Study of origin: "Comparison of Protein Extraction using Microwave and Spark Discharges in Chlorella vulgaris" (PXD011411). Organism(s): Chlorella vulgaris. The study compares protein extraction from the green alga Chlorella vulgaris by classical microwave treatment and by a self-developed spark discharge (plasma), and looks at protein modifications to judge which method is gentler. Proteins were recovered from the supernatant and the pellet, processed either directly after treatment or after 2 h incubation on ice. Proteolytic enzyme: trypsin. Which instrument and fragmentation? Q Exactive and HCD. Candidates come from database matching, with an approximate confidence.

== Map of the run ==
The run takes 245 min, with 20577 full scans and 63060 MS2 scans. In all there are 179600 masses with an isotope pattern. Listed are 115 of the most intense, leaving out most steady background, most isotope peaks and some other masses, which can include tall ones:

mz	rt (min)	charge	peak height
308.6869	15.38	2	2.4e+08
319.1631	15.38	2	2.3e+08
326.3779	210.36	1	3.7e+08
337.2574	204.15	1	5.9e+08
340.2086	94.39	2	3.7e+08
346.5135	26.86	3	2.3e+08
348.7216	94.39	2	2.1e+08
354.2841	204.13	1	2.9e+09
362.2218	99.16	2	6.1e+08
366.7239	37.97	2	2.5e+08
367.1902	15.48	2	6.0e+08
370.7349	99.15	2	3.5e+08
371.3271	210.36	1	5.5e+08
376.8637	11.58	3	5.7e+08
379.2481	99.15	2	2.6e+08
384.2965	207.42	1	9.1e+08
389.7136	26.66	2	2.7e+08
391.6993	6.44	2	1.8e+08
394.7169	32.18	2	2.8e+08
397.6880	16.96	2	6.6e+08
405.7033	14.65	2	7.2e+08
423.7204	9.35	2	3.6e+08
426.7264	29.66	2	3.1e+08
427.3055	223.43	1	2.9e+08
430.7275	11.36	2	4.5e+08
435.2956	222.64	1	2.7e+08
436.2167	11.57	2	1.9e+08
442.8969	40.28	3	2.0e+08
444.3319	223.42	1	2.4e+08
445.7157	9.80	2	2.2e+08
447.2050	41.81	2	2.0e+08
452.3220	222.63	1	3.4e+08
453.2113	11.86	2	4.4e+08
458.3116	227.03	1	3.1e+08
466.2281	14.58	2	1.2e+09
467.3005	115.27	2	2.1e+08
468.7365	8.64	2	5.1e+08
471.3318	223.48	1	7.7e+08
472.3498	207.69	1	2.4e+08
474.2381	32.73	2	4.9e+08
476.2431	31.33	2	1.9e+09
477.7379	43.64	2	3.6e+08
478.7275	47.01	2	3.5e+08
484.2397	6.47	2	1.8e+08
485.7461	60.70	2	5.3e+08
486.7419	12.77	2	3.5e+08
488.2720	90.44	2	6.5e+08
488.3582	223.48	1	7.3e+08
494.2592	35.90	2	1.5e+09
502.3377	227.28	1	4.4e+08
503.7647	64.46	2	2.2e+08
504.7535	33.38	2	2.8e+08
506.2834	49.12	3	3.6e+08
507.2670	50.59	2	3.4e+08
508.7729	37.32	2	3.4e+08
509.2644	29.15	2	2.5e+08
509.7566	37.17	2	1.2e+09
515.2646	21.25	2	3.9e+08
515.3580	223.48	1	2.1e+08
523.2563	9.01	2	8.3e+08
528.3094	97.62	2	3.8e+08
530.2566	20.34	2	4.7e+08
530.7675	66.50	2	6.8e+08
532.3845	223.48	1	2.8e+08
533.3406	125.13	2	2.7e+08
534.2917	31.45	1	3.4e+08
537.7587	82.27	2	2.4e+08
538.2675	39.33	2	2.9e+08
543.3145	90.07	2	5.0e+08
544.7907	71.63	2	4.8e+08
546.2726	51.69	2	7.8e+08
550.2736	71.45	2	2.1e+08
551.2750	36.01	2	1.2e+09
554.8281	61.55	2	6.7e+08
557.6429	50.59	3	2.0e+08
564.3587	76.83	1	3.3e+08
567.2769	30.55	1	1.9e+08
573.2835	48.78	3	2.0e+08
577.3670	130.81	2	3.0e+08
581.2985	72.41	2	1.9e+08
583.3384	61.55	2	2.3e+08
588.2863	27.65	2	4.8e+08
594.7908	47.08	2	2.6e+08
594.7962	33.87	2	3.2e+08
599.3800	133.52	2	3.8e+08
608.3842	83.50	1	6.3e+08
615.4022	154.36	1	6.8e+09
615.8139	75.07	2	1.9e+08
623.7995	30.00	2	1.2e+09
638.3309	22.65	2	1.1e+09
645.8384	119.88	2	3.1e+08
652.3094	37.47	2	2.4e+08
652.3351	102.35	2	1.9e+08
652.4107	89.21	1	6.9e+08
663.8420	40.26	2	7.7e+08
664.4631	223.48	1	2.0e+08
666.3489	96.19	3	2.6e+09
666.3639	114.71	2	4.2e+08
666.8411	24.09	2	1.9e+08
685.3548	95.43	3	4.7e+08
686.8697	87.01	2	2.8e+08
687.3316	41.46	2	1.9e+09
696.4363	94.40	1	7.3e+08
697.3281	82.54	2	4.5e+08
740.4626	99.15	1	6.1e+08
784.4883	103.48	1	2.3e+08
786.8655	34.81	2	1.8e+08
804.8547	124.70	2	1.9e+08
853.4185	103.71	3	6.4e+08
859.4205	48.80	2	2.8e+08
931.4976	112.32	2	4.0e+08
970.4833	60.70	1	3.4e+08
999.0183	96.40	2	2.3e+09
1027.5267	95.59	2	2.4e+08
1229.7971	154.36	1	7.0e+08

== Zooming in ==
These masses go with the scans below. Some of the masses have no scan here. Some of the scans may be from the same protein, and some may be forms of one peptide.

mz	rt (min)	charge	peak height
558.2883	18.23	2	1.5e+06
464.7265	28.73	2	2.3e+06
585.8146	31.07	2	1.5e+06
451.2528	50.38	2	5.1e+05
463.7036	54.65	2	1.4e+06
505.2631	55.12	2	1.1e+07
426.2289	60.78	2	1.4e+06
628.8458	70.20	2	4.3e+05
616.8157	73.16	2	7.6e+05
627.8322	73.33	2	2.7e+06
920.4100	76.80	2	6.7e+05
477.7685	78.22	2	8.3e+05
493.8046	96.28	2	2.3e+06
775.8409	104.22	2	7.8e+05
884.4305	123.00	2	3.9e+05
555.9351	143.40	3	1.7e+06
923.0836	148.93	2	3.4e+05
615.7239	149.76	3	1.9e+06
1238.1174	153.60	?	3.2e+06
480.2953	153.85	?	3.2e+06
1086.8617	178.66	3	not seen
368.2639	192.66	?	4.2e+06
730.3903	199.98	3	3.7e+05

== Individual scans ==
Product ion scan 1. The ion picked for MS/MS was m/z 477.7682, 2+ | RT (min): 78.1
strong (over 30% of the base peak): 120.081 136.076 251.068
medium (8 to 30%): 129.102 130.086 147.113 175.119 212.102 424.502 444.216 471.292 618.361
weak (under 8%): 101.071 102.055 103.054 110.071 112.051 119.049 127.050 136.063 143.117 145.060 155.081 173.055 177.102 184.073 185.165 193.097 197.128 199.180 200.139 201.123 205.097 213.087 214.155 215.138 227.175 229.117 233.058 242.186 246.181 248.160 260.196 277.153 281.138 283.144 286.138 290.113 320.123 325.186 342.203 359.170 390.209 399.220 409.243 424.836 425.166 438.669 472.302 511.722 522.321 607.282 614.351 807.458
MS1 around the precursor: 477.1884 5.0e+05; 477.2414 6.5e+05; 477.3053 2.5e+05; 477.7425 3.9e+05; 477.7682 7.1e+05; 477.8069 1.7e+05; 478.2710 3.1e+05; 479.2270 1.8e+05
Suggested sequence: FGDIIYVK (prob. 99%)
Source protein: RRM domain-containing protein (D9Q98_002602, A0A9D4YZF7)
Marked peaks: [(120.081, "immonium F"), (129.102, "y1-18"), (130.086, "y1-17"), (136.076, "immonium Y"), (145.060, "int. GD-28"), (147.113, "y1"), (173.055, "int. GD"), (177.102, "a2"), (199.180, "int. II-28"), (201.123, "int. DI-28"), (205.097, "b2"), (227.175, "int. II"), (229.117, "int. DI"), (246.181, "y2"), (277.153, "int. IY"), (286.138, "int. GDI"), (320.123, "b3"), (342.203, "int. DII"), (399.220, "int. GDII"), (409.243, "y3"), (807.458, "y7")]

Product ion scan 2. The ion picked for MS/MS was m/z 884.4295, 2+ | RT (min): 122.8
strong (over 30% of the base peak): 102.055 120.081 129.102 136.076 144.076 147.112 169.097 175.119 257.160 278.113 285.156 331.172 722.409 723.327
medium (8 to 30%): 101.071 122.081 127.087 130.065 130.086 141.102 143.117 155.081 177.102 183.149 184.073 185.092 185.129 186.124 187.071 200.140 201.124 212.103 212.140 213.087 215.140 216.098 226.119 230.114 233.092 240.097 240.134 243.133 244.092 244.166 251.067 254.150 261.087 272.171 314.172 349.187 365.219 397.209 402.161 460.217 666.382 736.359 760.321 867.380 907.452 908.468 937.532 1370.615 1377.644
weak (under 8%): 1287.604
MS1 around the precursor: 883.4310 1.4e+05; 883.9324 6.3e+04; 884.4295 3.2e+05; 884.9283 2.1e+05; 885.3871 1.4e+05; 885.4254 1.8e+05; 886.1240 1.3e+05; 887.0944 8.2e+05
Suggested sequence: no confident match

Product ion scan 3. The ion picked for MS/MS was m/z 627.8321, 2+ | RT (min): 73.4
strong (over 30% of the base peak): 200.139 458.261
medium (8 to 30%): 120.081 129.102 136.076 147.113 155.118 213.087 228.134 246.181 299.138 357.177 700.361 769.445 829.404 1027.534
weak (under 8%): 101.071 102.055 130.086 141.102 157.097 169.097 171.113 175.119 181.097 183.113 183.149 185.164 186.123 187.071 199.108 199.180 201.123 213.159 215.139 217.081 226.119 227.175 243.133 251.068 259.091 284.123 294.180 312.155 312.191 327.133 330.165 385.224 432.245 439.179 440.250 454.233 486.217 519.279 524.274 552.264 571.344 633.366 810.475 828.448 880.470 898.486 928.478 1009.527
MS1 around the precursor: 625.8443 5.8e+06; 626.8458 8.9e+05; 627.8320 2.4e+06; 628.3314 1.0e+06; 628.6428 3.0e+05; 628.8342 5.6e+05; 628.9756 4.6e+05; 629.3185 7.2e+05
Suggested sequence: [Carbamidomethyl]-GIEEPTIPDVK (prob. 70%)
Source protein: Photosystem II reaction center Psb28 protein (D9Q98_005974, A0A9D4Z138), if the peptide is right
Marked peaks: [(102.055, "immonium E"), (129.102, "y1-18"), (130.086, "y1-17"), (147.113, "y1"), (171.113, "int. PT-28"), (181.097, "int. PT-18"), (199.108, "int. PT"), (200.139, "a2"), (213.087, "int. PD"), (215.139, "int. TI"), (228.134, "b2"), (243.133, "int. IE"), (246.181, "y2"), (259.091, "int. EE"), (294.180, "int. PTI-18"), (312.155, "int. PDV"), (312.191, "int. PTI"), (357.177, "b3"), (385.224, "y7^2"), (440.250, "y4-18"), (458.261, "y4"), (486.217, "b4"), (524.274, "int. PTIPD"), (571.344, "y5"), (769.445, "y7"), (880.470, "y8-18"), (898.486, "y8"), (1009.527, "y9-18"), (1027.534, "y9")]

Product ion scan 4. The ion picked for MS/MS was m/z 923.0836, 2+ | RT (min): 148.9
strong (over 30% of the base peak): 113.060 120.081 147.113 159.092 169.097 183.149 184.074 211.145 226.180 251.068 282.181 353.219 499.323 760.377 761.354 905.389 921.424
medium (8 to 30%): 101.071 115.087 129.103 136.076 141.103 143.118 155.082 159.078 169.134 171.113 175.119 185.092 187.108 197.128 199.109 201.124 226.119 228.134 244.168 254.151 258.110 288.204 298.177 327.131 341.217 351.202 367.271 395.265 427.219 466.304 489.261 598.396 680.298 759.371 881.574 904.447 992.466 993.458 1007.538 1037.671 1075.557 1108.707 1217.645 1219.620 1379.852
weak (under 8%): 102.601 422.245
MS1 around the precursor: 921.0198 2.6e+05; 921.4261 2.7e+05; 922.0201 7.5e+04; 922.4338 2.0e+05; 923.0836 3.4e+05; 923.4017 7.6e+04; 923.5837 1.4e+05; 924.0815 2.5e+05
Suggested sequence: AIPLALSAAGVALVVPGVVK (prob. 90%)
Source protein: Uncharacterized protein (D9Q98_002812, A0A9D4YZ72)
Marked peaks: [(129.103, "y1-18"), (147.113, "y1"), (228.134, "int. AGV"), (254.151, "int. VPG"), (282.181, "b3"), (341.217, "int. GVAL"), (353.219, "int. VVPG"), (367.271, "a4"), (395.265, "b4"), (466.304, "b5"), (499.323, "y5"), (598.396, "y6"), (881.574, "y9"), (1037.671, "y11"), (1108.707, "y12"), (1379.852, "y15")]

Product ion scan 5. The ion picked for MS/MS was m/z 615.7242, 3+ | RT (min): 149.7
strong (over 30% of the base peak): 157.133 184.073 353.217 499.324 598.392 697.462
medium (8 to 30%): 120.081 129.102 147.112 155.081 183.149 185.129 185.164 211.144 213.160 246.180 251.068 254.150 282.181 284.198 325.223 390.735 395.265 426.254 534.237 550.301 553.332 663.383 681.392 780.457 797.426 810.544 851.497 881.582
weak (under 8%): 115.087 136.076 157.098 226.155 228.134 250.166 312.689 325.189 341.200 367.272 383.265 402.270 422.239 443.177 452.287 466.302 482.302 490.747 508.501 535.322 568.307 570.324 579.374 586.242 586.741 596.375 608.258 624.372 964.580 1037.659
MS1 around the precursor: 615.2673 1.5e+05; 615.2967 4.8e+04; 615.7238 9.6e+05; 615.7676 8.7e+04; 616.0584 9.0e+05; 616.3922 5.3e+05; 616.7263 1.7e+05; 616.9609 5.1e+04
Same neutral mass as scan 4, at another charge. Shared peaks include that scan's b3, b4, b5, y1, y5, y6 and y9.
Suggested sequence: AIPLALSAAGVALVVPGVVK (prob. 95%)
Source protein: Uncharacterized protein (D9Q98_002812, A0A9D4YZ72)
Marked peaks: [(129.102, "y1-18"), (147.112, "y1"), (155.081, "int. PG"), (157.098, "int. GV"), (157.133, "a2"), (183.149, "int. IP-28"), (185.129, "b2"), (185.164, "int. LV-28"), (211.144, "int. IP"), (213.160, "int. LV"), (228.134, "int. AGV"), (246.180, "y2"), (250.166, "y5^2"), (254.150, "int. VPG"), (282.181, "b3"), (284.198, "int. VAL"), (353.217, "int. VVPG"), (367.272, "a4"), (383.265, "int. VALV"), (395.265, "b4"), (402.270, "y4"), (466.302, "b5"), (482.302, "y5-17"), (499.324, "y5"), (553.332, "int. PLALSA"), (598.392, "y6"), (697.462, "y7"), (810.544, "y8"), (881.582, "y9"), (964.580, "b11")]

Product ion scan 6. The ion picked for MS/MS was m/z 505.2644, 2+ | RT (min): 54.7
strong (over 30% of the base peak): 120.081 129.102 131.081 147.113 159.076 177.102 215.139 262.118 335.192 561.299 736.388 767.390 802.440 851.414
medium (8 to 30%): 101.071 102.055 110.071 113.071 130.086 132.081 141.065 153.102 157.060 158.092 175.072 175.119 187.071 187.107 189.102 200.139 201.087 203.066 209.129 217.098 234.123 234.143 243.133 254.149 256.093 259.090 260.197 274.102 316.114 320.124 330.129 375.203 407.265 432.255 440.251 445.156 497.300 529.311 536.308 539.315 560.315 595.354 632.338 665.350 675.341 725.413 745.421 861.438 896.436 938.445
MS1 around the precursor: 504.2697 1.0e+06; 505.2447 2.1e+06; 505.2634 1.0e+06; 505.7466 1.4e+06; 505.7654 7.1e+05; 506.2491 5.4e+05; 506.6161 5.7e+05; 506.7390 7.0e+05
Suggested sequence: IEGDFITSK (prob. 99%)
Source protein: Uncharacterized protein (D9Q98_002812, A0A9D4YZ72)
Marked peaks: [(102.055, "immonium E"), (120.081, "immonium F"), (129.102, "y1-18"), (130.086, "y1-17"), (147.113, "y1"), (215.139, "a2"), (234.143, "y2"), (243.133, "b2"), (320.124, "int. GDF"), (335.192, "y3"), (595.354, "y5"), (675.341, "b6"), (767.390, "y7"), (896.436, "y8")]

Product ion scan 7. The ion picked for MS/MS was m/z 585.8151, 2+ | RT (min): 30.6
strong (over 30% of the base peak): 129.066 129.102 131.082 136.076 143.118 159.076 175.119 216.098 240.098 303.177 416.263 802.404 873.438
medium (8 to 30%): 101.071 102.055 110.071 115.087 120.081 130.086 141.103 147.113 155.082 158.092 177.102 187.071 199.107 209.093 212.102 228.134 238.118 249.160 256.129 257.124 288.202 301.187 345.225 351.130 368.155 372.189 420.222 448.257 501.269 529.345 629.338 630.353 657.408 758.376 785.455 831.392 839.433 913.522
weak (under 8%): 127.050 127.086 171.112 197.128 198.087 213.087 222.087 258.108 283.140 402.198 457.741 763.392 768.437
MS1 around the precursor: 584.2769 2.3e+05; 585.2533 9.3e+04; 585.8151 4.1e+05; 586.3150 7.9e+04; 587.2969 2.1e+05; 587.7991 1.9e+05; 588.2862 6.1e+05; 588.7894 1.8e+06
Suggested sequence: EQQQQLLQR (prob. 99%)
Source protein: MI domain-containing protein (D9Q98_006743, A0A9D4TKW0)
Marked peaks: [(101.071, "immonium Q"), (102.055, "a1"), (158.092, "y1-17"), (175.119, "y1"), (240.098, "b2-18"), (258.108, "b2"), (303.177, "y2"), (368.155, "b3-18"), (416.263, "y3"), (529.345, "y4"), (657.408, "y5"), (768.437, "y6-17"), (785.455, "y6"), (913.522, "y7")]

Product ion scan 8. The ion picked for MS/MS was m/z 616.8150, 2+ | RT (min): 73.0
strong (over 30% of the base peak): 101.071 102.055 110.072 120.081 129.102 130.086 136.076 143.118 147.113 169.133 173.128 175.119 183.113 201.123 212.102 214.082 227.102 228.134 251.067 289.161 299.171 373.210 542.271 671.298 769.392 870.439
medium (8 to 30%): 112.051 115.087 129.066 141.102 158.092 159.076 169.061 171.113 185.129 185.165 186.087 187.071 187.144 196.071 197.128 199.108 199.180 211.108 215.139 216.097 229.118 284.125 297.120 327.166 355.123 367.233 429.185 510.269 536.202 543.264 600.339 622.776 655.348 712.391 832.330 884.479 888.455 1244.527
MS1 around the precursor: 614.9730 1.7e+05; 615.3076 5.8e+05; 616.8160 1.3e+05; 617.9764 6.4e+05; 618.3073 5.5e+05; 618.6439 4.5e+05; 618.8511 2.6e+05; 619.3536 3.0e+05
Suggested sequence: no confident match

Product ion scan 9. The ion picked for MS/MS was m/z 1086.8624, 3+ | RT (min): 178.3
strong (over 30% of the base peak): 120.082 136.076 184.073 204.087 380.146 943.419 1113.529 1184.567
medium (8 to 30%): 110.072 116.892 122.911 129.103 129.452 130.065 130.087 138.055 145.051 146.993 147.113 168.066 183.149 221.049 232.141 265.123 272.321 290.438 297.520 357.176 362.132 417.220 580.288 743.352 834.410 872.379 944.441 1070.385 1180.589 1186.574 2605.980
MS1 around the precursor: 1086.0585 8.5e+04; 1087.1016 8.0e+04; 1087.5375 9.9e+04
Suggested sequence: DYTYTEPTIVYNSAITGALAGLAEYYGQGR picked at isotope +1 (prob. 90%)
Source protein: cellulase (D9Q98_008383, A0A9D4YT90)
Marked peaks: [(136.076, "immonium Y"), (232.141, "y2"), (362.132, "b3-18"), (380.146, "b3"), (417.220, "y4"), (580.288, "y5"), (743.352, "y6"), (872.379, "y7"), (943.419, "y8"), (1113.529, "y10"), (1184.567, "y11")]

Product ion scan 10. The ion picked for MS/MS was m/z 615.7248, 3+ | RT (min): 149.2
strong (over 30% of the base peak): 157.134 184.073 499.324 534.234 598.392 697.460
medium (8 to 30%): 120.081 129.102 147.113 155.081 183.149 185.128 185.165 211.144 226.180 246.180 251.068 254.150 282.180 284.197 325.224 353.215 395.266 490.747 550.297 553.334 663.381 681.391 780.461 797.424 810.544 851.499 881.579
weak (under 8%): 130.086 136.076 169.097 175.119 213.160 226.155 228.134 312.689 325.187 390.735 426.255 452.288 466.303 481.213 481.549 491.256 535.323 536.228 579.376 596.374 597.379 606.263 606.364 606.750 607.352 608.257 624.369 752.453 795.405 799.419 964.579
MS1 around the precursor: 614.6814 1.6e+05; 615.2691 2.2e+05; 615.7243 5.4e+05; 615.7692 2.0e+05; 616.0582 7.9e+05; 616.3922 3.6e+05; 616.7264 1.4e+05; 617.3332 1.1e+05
The same neutral mass as scan 4, at another charge and at about the same time. Recurring here: that scan's b3, b4, b5, y1, y5, y6 and y9.
Suggested sequence: AIPLALSAAGVALVVPGVVK (prob. 98%)
Source protein: Uncharacterized protein (D9Q98_002812, A0A9D4YZ72)
Marked peaks: [(129.102, "y1-18"), (130.086, "y1-17"), (147.113, "y1"), (157.134, "a2"), (185.128, "b2"), (228.134, "int. AGV"), (246.180, "y2"), (254.150, "int. VPG"), (282.180, "b3"), (284.197, "int. VAL"), (353.215, "int. VVPG"), (395.266, "b4"), (466.303, "b5"), (499.324, "y5"), (553.334, "int. PLALSA"), (598.392, "y6"), (697.460, "y7"), (810.544, "y8"), (881.579, "y9"), (964.579, "b11")]

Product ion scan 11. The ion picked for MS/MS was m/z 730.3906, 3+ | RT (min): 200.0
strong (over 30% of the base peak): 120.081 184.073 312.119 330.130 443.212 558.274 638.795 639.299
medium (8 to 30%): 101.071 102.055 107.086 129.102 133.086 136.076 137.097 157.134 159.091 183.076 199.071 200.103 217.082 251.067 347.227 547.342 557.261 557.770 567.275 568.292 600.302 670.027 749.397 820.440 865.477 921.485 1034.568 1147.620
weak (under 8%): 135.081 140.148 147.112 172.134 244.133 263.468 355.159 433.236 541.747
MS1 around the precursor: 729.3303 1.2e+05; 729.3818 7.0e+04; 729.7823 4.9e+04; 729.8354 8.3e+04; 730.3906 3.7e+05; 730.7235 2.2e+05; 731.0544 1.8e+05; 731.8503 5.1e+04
Suggested sequence: [Acetyl]-ASELIDTAQAILTASDTVISK (prob. 90%)
Source protein: Uncharacterized protein (D9Q98_001814, A0A9D4TVG9)
Marked peaks: [(101.071, "immonium Q"), (102.055, "immonium E"), (129.102, "y1-18"), (147.112, "y1"), (183.076, "b2-18"), (312.119, "b3-18"), (330.130, "b3"), (347.227, "y3"), (443.212, "b4"), (547.342, "y5"), (749.397, "y7"), (820.440, "y8"), (921.485, "y9"), (1034.568, "y10")]

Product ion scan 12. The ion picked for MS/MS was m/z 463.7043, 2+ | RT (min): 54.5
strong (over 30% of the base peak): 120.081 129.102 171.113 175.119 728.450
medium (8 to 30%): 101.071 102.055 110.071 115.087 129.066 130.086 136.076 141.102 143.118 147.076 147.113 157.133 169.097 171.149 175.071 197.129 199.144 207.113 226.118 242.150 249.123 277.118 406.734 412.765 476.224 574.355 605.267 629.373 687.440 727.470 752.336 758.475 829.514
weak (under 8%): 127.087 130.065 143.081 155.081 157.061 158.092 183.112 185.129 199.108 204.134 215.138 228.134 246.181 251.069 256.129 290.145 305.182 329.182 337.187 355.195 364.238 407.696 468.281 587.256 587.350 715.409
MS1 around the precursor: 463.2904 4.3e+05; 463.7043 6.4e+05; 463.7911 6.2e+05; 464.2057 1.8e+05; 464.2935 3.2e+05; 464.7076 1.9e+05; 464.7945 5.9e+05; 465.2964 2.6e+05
Suggested sequence: SSFEWDR (prob. 99%)
Source protein: Photosystem II reaction center Psb28 protein (D9Q98_005974, A0A9D4Z138)
Marked peaks: [(102.055, "immonium E"), (120.081, "immonium F"), (147.076, "a2"), (157.061, "b2-18"), (158.092, "y1-17"), (175.071, "b2"), (175.119, "y1"), (290.145, "y2"), (476.224, "y3"), (587.256, "y4-18"), (605.267, "y4"), (752.336, "y5")]

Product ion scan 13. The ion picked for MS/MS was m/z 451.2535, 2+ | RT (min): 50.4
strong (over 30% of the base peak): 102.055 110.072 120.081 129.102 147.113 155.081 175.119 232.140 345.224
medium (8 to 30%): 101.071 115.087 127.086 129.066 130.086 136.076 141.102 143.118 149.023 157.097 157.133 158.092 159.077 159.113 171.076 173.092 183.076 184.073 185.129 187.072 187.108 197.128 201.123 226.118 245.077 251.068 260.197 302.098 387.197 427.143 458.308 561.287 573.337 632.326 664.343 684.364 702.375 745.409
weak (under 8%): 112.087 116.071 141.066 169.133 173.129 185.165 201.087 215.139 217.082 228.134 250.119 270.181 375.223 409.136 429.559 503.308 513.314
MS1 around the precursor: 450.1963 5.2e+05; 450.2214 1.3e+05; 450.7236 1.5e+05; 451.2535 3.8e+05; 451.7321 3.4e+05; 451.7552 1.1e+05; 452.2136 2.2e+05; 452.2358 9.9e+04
Suggested sequence: GVLAADDLK (prob. 99%)
Source protein: MI domain-containing protein (D9Q98_006743, A0A9D4TKW0)
Marked peaks: [(129.102, "a2"), (130.086, "y1-17"), (147.113, "y1"), (157.097, "b2"), (260.197, "y2"), (270.181, "b3"), (302.098, "int. ADD"), (375.223, "y3"), (561.287, "y5"), (632.326, "y6"), (745.409, "y7")]
Apparently also in the isolation window: EAEDLLGR [z=2] - y1 175.119, b2 201.087, y2 232.140, y3 345.224, y4 458.308, y5 573.337, y6 702.375

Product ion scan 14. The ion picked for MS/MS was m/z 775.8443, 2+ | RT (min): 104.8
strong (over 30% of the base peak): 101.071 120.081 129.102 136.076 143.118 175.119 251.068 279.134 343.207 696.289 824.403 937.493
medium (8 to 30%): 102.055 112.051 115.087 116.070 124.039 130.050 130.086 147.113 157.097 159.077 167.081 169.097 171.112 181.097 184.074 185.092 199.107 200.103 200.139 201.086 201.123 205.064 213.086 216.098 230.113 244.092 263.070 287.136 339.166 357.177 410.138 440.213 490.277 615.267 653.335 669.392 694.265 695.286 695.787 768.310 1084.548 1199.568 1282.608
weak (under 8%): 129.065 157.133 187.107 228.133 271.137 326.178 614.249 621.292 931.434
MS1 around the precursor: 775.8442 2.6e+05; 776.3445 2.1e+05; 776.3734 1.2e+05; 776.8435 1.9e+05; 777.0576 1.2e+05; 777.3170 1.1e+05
Suggested sequence: GM[Oxidation]M[Oxidation]DFLGNYFPAR (prob. 99%)
Source protein: cellulase (D9Q98_008383, A0A9D4YT90)
Marked peaks: [(120.081, "immonium F"), (136.076, "immonium Y"), (175.119, "y1"), (205.064, "b2"), (326.178, "y3-17"), (343.207, "y3"), (410.138, "int. M[Oxidation]DF"), (490.277, "y4"), (653.335, "y5"), (824.403, "y7"), (937.493, "y8"), (1084.548, "y9"), (1199.568, "y10")]

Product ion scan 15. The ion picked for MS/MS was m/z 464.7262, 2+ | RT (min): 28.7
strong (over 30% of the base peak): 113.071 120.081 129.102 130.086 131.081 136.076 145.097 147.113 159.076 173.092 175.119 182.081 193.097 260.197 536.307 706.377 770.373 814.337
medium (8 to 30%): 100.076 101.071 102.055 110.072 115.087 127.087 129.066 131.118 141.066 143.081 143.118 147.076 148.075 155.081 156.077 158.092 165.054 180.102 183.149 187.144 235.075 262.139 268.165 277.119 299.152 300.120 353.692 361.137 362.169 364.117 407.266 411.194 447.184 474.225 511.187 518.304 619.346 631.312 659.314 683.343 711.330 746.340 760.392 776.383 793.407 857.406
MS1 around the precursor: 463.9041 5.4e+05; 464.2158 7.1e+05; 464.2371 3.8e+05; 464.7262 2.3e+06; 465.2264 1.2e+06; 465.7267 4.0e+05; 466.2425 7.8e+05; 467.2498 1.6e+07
Suggested sequence: ASSM[Oxidation]EFIK (prob. 99%)
Source protein: Photosystem II reaction center Psb28 protein (D9Q98_005974, A0A9D4Z138)
Marked peaks: [(102.055, "immonium E"), (120.081, "immonium F"), (129.102, "y1-18"), (130.086, "y1-17"), (131.081, "a2"), (141.066, "b2-18"), (147.113, "y1"), (159.076, "b2"), (260.197, "y2"), (364.117, "int. SM[Oxidation]E"), (407.266, "y3"), (511.187, "int. SM[Oxidation]EF"), (536.307, "y4"), (619.346, "y5-64"), (683.343, "y5"), (706.377, "y6-64"), (770.373, "y6"), (793.407, "y7-64"), (857.406, "y7")]

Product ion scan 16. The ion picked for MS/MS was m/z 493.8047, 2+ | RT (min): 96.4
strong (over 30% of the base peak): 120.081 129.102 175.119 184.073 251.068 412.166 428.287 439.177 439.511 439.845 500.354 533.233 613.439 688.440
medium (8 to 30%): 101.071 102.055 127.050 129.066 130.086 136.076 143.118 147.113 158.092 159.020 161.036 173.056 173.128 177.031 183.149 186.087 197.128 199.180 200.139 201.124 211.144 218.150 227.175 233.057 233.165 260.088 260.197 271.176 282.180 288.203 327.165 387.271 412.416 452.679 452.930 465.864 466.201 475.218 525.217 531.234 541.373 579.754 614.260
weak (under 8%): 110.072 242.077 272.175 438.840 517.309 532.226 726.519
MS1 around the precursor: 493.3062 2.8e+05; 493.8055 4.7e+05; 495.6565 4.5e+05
Suggested sequence: AGGLFLPLAK (prob. 99%)
Source protein: Uncharacterized protein (D9Q98_004172, A0A9D4YYB2)
Marked peaks: [(101.071, "a2"), (120.081, "immonium F"), (129.066, "b2"), (129.102, "y1-18"), (130.086, "y1-17"), (147.113, "y1"), (158.092, "a3"), (186.087, "b3"), (200.139, "y2-18"), (201.124, "y2-17"), (218.150, "y2"), (282.180, "int. PLA"), (428.287, "y4"), (541.373, "y5"), (688.440, "y6")]

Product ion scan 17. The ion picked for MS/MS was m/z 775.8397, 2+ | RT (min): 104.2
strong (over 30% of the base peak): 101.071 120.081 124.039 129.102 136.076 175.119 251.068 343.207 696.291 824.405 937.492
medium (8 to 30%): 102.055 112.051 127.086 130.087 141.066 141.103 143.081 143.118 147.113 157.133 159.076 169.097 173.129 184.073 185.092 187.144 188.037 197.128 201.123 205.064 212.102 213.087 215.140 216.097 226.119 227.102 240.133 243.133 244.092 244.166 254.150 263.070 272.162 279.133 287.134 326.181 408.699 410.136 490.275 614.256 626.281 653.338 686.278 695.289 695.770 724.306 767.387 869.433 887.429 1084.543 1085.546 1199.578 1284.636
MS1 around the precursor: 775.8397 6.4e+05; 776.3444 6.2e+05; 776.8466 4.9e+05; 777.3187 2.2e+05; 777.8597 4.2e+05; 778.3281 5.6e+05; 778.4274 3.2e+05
The same precursor as scan 14. Recurring here: scan 14's y1, y3, y4, y5, y7, y8, y9 and y10.
Suggested sequence: GM[Oxidation]M[Oxidation]DFLGNYFPAR (prob. 99%)
Source protein: cellulase (D9Q98_008383, A0A9D4YT90)
Marked peaks: [(120.081, "immonium F"), (136.076, "immonium Y"), (141.066, "b2-64"), (175.119, "y1"), (205.064, "b2"), (326.181, "y3-17"), (343.207, "y3"), (410.136, "int. M[Oxidation]DF"), (490.275, "y4"), (653.338, "y5"), (767.387, "y6"), (824.405, "y7"), (937.492, "y8"), (1084.543, "y9"), (1085.546, "y9 iso1"), (1199.578, "y10")]

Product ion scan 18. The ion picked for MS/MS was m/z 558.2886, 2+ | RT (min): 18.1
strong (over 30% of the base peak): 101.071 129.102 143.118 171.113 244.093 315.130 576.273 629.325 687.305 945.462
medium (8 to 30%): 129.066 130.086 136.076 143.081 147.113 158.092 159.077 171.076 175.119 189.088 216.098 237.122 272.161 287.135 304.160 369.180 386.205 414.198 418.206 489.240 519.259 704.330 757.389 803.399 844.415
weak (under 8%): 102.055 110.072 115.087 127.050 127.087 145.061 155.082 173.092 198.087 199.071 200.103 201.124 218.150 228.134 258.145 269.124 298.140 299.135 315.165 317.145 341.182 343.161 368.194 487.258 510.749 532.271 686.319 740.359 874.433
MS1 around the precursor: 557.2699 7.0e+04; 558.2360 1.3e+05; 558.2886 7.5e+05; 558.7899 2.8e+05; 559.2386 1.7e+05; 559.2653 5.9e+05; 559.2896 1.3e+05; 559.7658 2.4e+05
Suggested sequence: AVTSQPVEER (prob. 99%)
Source protein: MI domain-containing protein (D9Q98_006743, A0A9D4TKW0)
Marked peaks: [(101.071, "immonium Q"), (102.055, "immonium E"), (143.118, "a2"), (158.092, "y1-17"), (171.113, "b2"), (175.119, "y1"), (272.161, "b3"), (287.135, "y2-17"), (299.135, "int. TSQ-18"), (304.160, "y2"), (315.165, "y5^2"), (317.145, "int. TSQ"), (341.182, "b4-18"), (414.198, "y7-17^2"), (532.271, "y4"), (629.325, "y5"), (740.359, "y6-17"), (757.389, "y6"), (844.415, "y7"), (945.462, "y8")]

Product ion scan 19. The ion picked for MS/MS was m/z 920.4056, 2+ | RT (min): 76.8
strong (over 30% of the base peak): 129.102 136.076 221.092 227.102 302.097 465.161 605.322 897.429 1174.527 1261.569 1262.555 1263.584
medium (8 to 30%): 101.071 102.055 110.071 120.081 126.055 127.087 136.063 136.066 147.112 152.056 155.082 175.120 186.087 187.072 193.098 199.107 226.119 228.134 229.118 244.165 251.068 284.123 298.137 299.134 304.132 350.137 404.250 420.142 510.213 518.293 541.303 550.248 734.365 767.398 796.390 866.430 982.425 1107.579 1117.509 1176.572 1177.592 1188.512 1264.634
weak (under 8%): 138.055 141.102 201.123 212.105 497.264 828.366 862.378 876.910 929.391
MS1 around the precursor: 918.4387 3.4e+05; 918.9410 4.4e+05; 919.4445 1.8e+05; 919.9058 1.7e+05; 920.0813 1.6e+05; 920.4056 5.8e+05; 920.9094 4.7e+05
Suggested sequence: YGEDLSGGYYESGGSGLK picked at isotope +1 (prob. 99%)
Source protein: cellulase (D9Q98_008383, A0A9D4YT90)
Marked peaks: [(102.055, "immonium E"), (129.102, "y1-18"), (136.076, "immonium Y"), (147.112, "y1"), (187.072, "int. GE"), (193.098, "a2"), (201.123, "int. LS"), (221.092, "b2"), (229.118, "int. DL"), (302.097, "int. GED"), (350.137, "b3"), (404.250, "y4"), (465.161, "b4"), (518.293, "y6"), (550.248, "y11-18^2"), (605.322, "y7"), (734.365, "y8"), (897.429, "y9"), (1117.509, "y11"), (1174.527, "y12"), (1261.569, "y13")]

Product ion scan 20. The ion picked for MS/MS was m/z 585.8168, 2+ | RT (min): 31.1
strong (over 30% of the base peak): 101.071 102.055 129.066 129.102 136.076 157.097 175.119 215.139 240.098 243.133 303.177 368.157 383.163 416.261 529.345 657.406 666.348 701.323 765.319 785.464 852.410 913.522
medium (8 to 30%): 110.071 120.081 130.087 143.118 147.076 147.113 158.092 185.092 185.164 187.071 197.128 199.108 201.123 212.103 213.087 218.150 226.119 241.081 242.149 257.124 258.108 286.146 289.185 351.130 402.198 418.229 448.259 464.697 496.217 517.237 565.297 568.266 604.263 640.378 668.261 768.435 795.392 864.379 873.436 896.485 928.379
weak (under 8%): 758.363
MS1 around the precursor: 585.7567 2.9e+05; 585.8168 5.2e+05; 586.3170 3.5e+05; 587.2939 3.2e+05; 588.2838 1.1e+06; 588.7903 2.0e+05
The same precursor as scan 7. Recurring here: scan 7's b2, y1, y2, y3, y4, y5, y6 and y7.
Suggested sequence: EQQQQLLQR (prob. 99%)
Source protein: MI domain-containing protein (D9Q98_006743, A0A9D4TKW0)
Marked peaks: [(101.071, "immonium Q"), (102.055, "a1"), (158.092, "y1-17"), (175.119, "y1"), (240.098, "b2-18"), (241.081, "b2-17"), (258.108, "b2"), (303.177, "y2"), (368.157, "b3-18"), (416.261, "y3"), (496.217, "b4-18"), (529.345, "y4"), (640.378, "y5-17"), (657.406, "y5"), (768.435, "y6-17"), (785.464, "y6"), (913.522, "y7")]

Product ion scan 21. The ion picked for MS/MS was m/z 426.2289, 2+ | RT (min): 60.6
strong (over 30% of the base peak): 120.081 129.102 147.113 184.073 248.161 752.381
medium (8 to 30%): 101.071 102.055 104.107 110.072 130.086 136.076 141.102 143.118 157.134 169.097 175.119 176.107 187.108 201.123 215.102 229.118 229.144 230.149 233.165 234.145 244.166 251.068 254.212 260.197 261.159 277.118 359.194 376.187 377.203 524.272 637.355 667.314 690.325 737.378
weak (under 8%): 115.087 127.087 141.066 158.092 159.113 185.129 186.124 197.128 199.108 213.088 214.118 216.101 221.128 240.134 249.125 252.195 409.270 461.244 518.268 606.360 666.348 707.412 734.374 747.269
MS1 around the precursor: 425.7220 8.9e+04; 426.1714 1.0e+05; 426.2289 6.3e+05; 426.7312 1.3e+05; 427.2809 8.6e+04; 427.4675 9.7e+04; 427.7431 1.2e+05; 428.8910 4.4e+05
Suggested sequence: VDLFETK (prob. 99%)
Source protein: Mitochondrial fission process protein 1 (D9Q98_007303, A0A9D4TL79)
Marked peaks: [(102.055, "immonium E"), (120.081, "immonium F"), (129.102, "y1-18"), (130.086, "y1-17"), (147.113, "y1"), (187.108, "a2"), (201.123, "int. DL-28"), (215.102, "b2"), (229.118, "int. DL"), (230.149, "y2-18"), (233.165, "int. LF-28"), (248.161, "y2"), (249.125, "int. FE-28"), (261.159, "int. LF"), (277.118, "int. FE"), (359.194, "y3-18"), (376.187, "int. DLF"), (377.203, "y3"), (524.272, "y4"), (637.355, "y5"), (734.374, "y6-18"), (752.381, "y6")]

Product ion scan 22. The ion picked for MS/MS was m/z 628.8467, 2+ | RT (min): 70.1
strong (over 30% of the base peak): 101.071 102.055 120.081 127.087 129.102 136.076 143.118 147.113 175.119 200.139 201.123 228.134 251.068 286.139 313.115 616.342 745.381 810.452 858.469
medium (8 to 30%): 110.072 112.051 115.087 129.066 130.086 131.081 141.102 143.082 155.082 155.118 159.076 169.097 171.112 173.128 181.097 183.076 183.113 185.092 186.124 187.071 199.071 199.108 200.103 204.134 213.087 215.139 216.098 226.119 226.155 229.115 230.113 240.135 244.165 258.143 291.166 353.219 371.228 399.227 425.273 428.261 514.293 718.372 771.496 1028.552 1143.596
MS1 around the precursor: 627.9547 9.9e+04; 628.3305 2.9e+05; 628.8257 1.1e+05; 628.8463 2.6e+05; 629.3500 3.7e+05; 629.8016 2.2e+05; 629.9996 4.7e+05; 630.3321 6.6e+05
Suggested sequence: IDGLIETSPGVR (prob. 95%)
Source protein: Urea carboxylase (NDI1, A0A7G4RNI1)
Marked peaks: [(102.055, "immonium E"), (175.119, "y1"), (201.123, "a2"), (229.115, "b2"), (258.143, "a3"), (286.139, "b3"), (371.228, "a4"), (399.227, "b4"), (428.261, "y4"), (616.342, "y6"), (745.381, "y7"), (858.469, "y8"), (1143.596, "y11")]

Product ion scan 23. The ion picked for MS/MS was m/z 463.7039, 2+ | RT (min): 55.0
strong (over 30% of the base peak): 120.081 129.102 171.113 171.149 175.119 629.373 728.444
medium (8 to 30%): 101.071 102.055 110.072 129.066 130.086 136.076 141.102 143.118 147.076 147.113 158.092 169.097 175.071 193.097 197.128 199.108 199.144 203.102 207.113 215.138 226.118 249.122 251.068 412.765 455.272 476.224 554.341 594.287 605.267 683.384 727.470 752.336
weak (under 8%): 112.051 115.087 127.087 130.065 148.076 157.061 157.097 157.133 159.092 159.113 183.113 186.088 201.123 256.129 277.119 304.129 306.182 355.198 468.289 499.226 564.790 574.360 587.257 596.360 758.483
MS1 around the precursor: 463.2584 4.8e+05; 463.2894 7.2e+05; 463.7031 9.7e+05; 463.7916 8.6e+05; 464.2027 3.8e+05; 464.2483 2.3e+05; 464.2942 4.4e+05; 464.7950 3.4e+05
The same precursor as scan 12. Recurring here: scan 12's b2, y1, y3, y4 and y5.
Suggested sequence: SSFEWDR (prob. 95%)
Source protein: Photosystem II reaction center Psb28 protein (D9Q98_005974, A0A9D4Z138)
Marked peaks: [(102.055, "immonium E"), (120.081, "immonium F"), (147.076, "a2"), (157.061, "b2-18"), (158.092, "y1-17"), (159.092, "immonium W"), (175.071, "b2"), (175.119, "y1"), (304.129, "b3-18"), (476.224, "y3"), (587.257, "y4-18"), (605.267, "y4"), (752.336, "y5")]

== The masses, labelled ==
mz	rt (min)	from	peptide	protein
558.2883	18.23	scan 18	AVTSQPVEER	MI domain-containing protein (A0A9D4TKW0)
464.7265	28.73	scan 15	ASSM[Oxidation]EFIK	Photosystem II reaction center Psb28 protein (A0A9D4Z138)
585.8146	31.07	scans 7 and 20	EQQQQLLQR	MI domain-containing protein (A0A9D4TKW0)
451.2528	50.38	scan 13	GVLAADDLK	MI domain-containing protein (A0A9D4TKW0)
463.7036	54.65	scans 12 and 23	SSFEWDR	Photosystem II reaction center Psb28 protein (A0A9D4Z138)
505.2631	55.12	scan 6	IEGDFITSK	Uncharacterized protein (A0A9D4YZ72)
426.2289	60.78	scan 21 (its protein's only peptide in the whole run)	VDLFETK	Mitochondrial fission process protein 1 (A0A9D4TL79) (rests on one peptide)
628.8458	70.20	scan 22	IDGLIETSPGVR	NDI1
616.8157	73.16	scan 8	unknown	-
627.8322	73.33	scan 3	[Carbamidomethyl]-GIEEPTIPDVK (uncertain)	Photosystem II reaction center Psb28 protein (A0A9D4Z138), if the peptide is right
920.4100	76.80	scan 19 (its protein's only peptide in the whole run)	YGEDLSGGYYESGGSGLK picked at isotope +1	cellulase (A0A9D4YT90) (rests on one peptide)
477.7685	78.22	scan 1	FGDIIYVK	RRM domain-containing protein (A0A9D4YZF7)
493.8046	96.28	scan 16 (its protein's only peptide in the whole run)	AGGLFLPLAK	Uncharacterized protein (A0A9D4YYB2) (rests on one peptide)
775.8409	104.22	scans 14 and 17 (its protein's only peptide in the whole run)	GM[Oxidation]M[Oxidation]DFLGNYFPAR	cellulase (A0A9D4YT90) (rests on one peptide)
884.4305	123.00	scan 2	unknown	-
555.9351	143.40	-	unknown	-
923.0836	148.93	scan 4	AIPLALSAAGVALVVPGVVK	Uncharacterized protein (A0A9D4YZ72)
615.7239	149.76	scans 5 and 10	AIPLALSAAGVALVVPGVVK	Uncharacterized protein (A0A9D4YZ72)
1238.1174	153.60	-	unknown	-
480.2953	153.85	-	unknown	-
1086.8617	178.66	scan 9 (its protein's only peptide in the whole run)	DYTYTEPTIVYNSAITGALAGLAEYYGQGR picked at isotope +1	cellulase (A0A9D4YT90) (rests on one peptide)
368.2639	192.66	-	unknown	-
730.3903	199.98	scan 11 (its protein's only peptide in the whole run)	[Acetyl]-ASELIDTAQAILTASDTVISK	Uncharacterized protein (A0A9D4TVG9) (rests on one peptide)

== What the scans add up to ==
- Scans 4, 5, 6 and 10: 2 peptides of Uncharacterized protein (D9Q98_002812, A0A9D4YZ72). These scans cover residues 37-65 of its 72 residues.
- Scans 7, 13, 18 and 20: 3 peptides of MI domain-containing protein (D9Q98_006743, A0A9D4TKW0). These scans cover residues 38-47, 94-102 and 594-602 of its 718 residues.
- Scans 9, 14, 17 and 19: 3 peptides of cellulase (D9Q98_008383, A0A9D4YT90). These scans cover residues 200-217, 573-585 and 608-637 of its 660 residues.
- Scans 12, 15 and 23: 2 peptides of Photosystem II reaction center Psb28 protein (D9Q98_005974, A0A9D4Z138). These scans cover residues 36-43 and 122-128 of its 147 residues. Scan 3 may belong here too.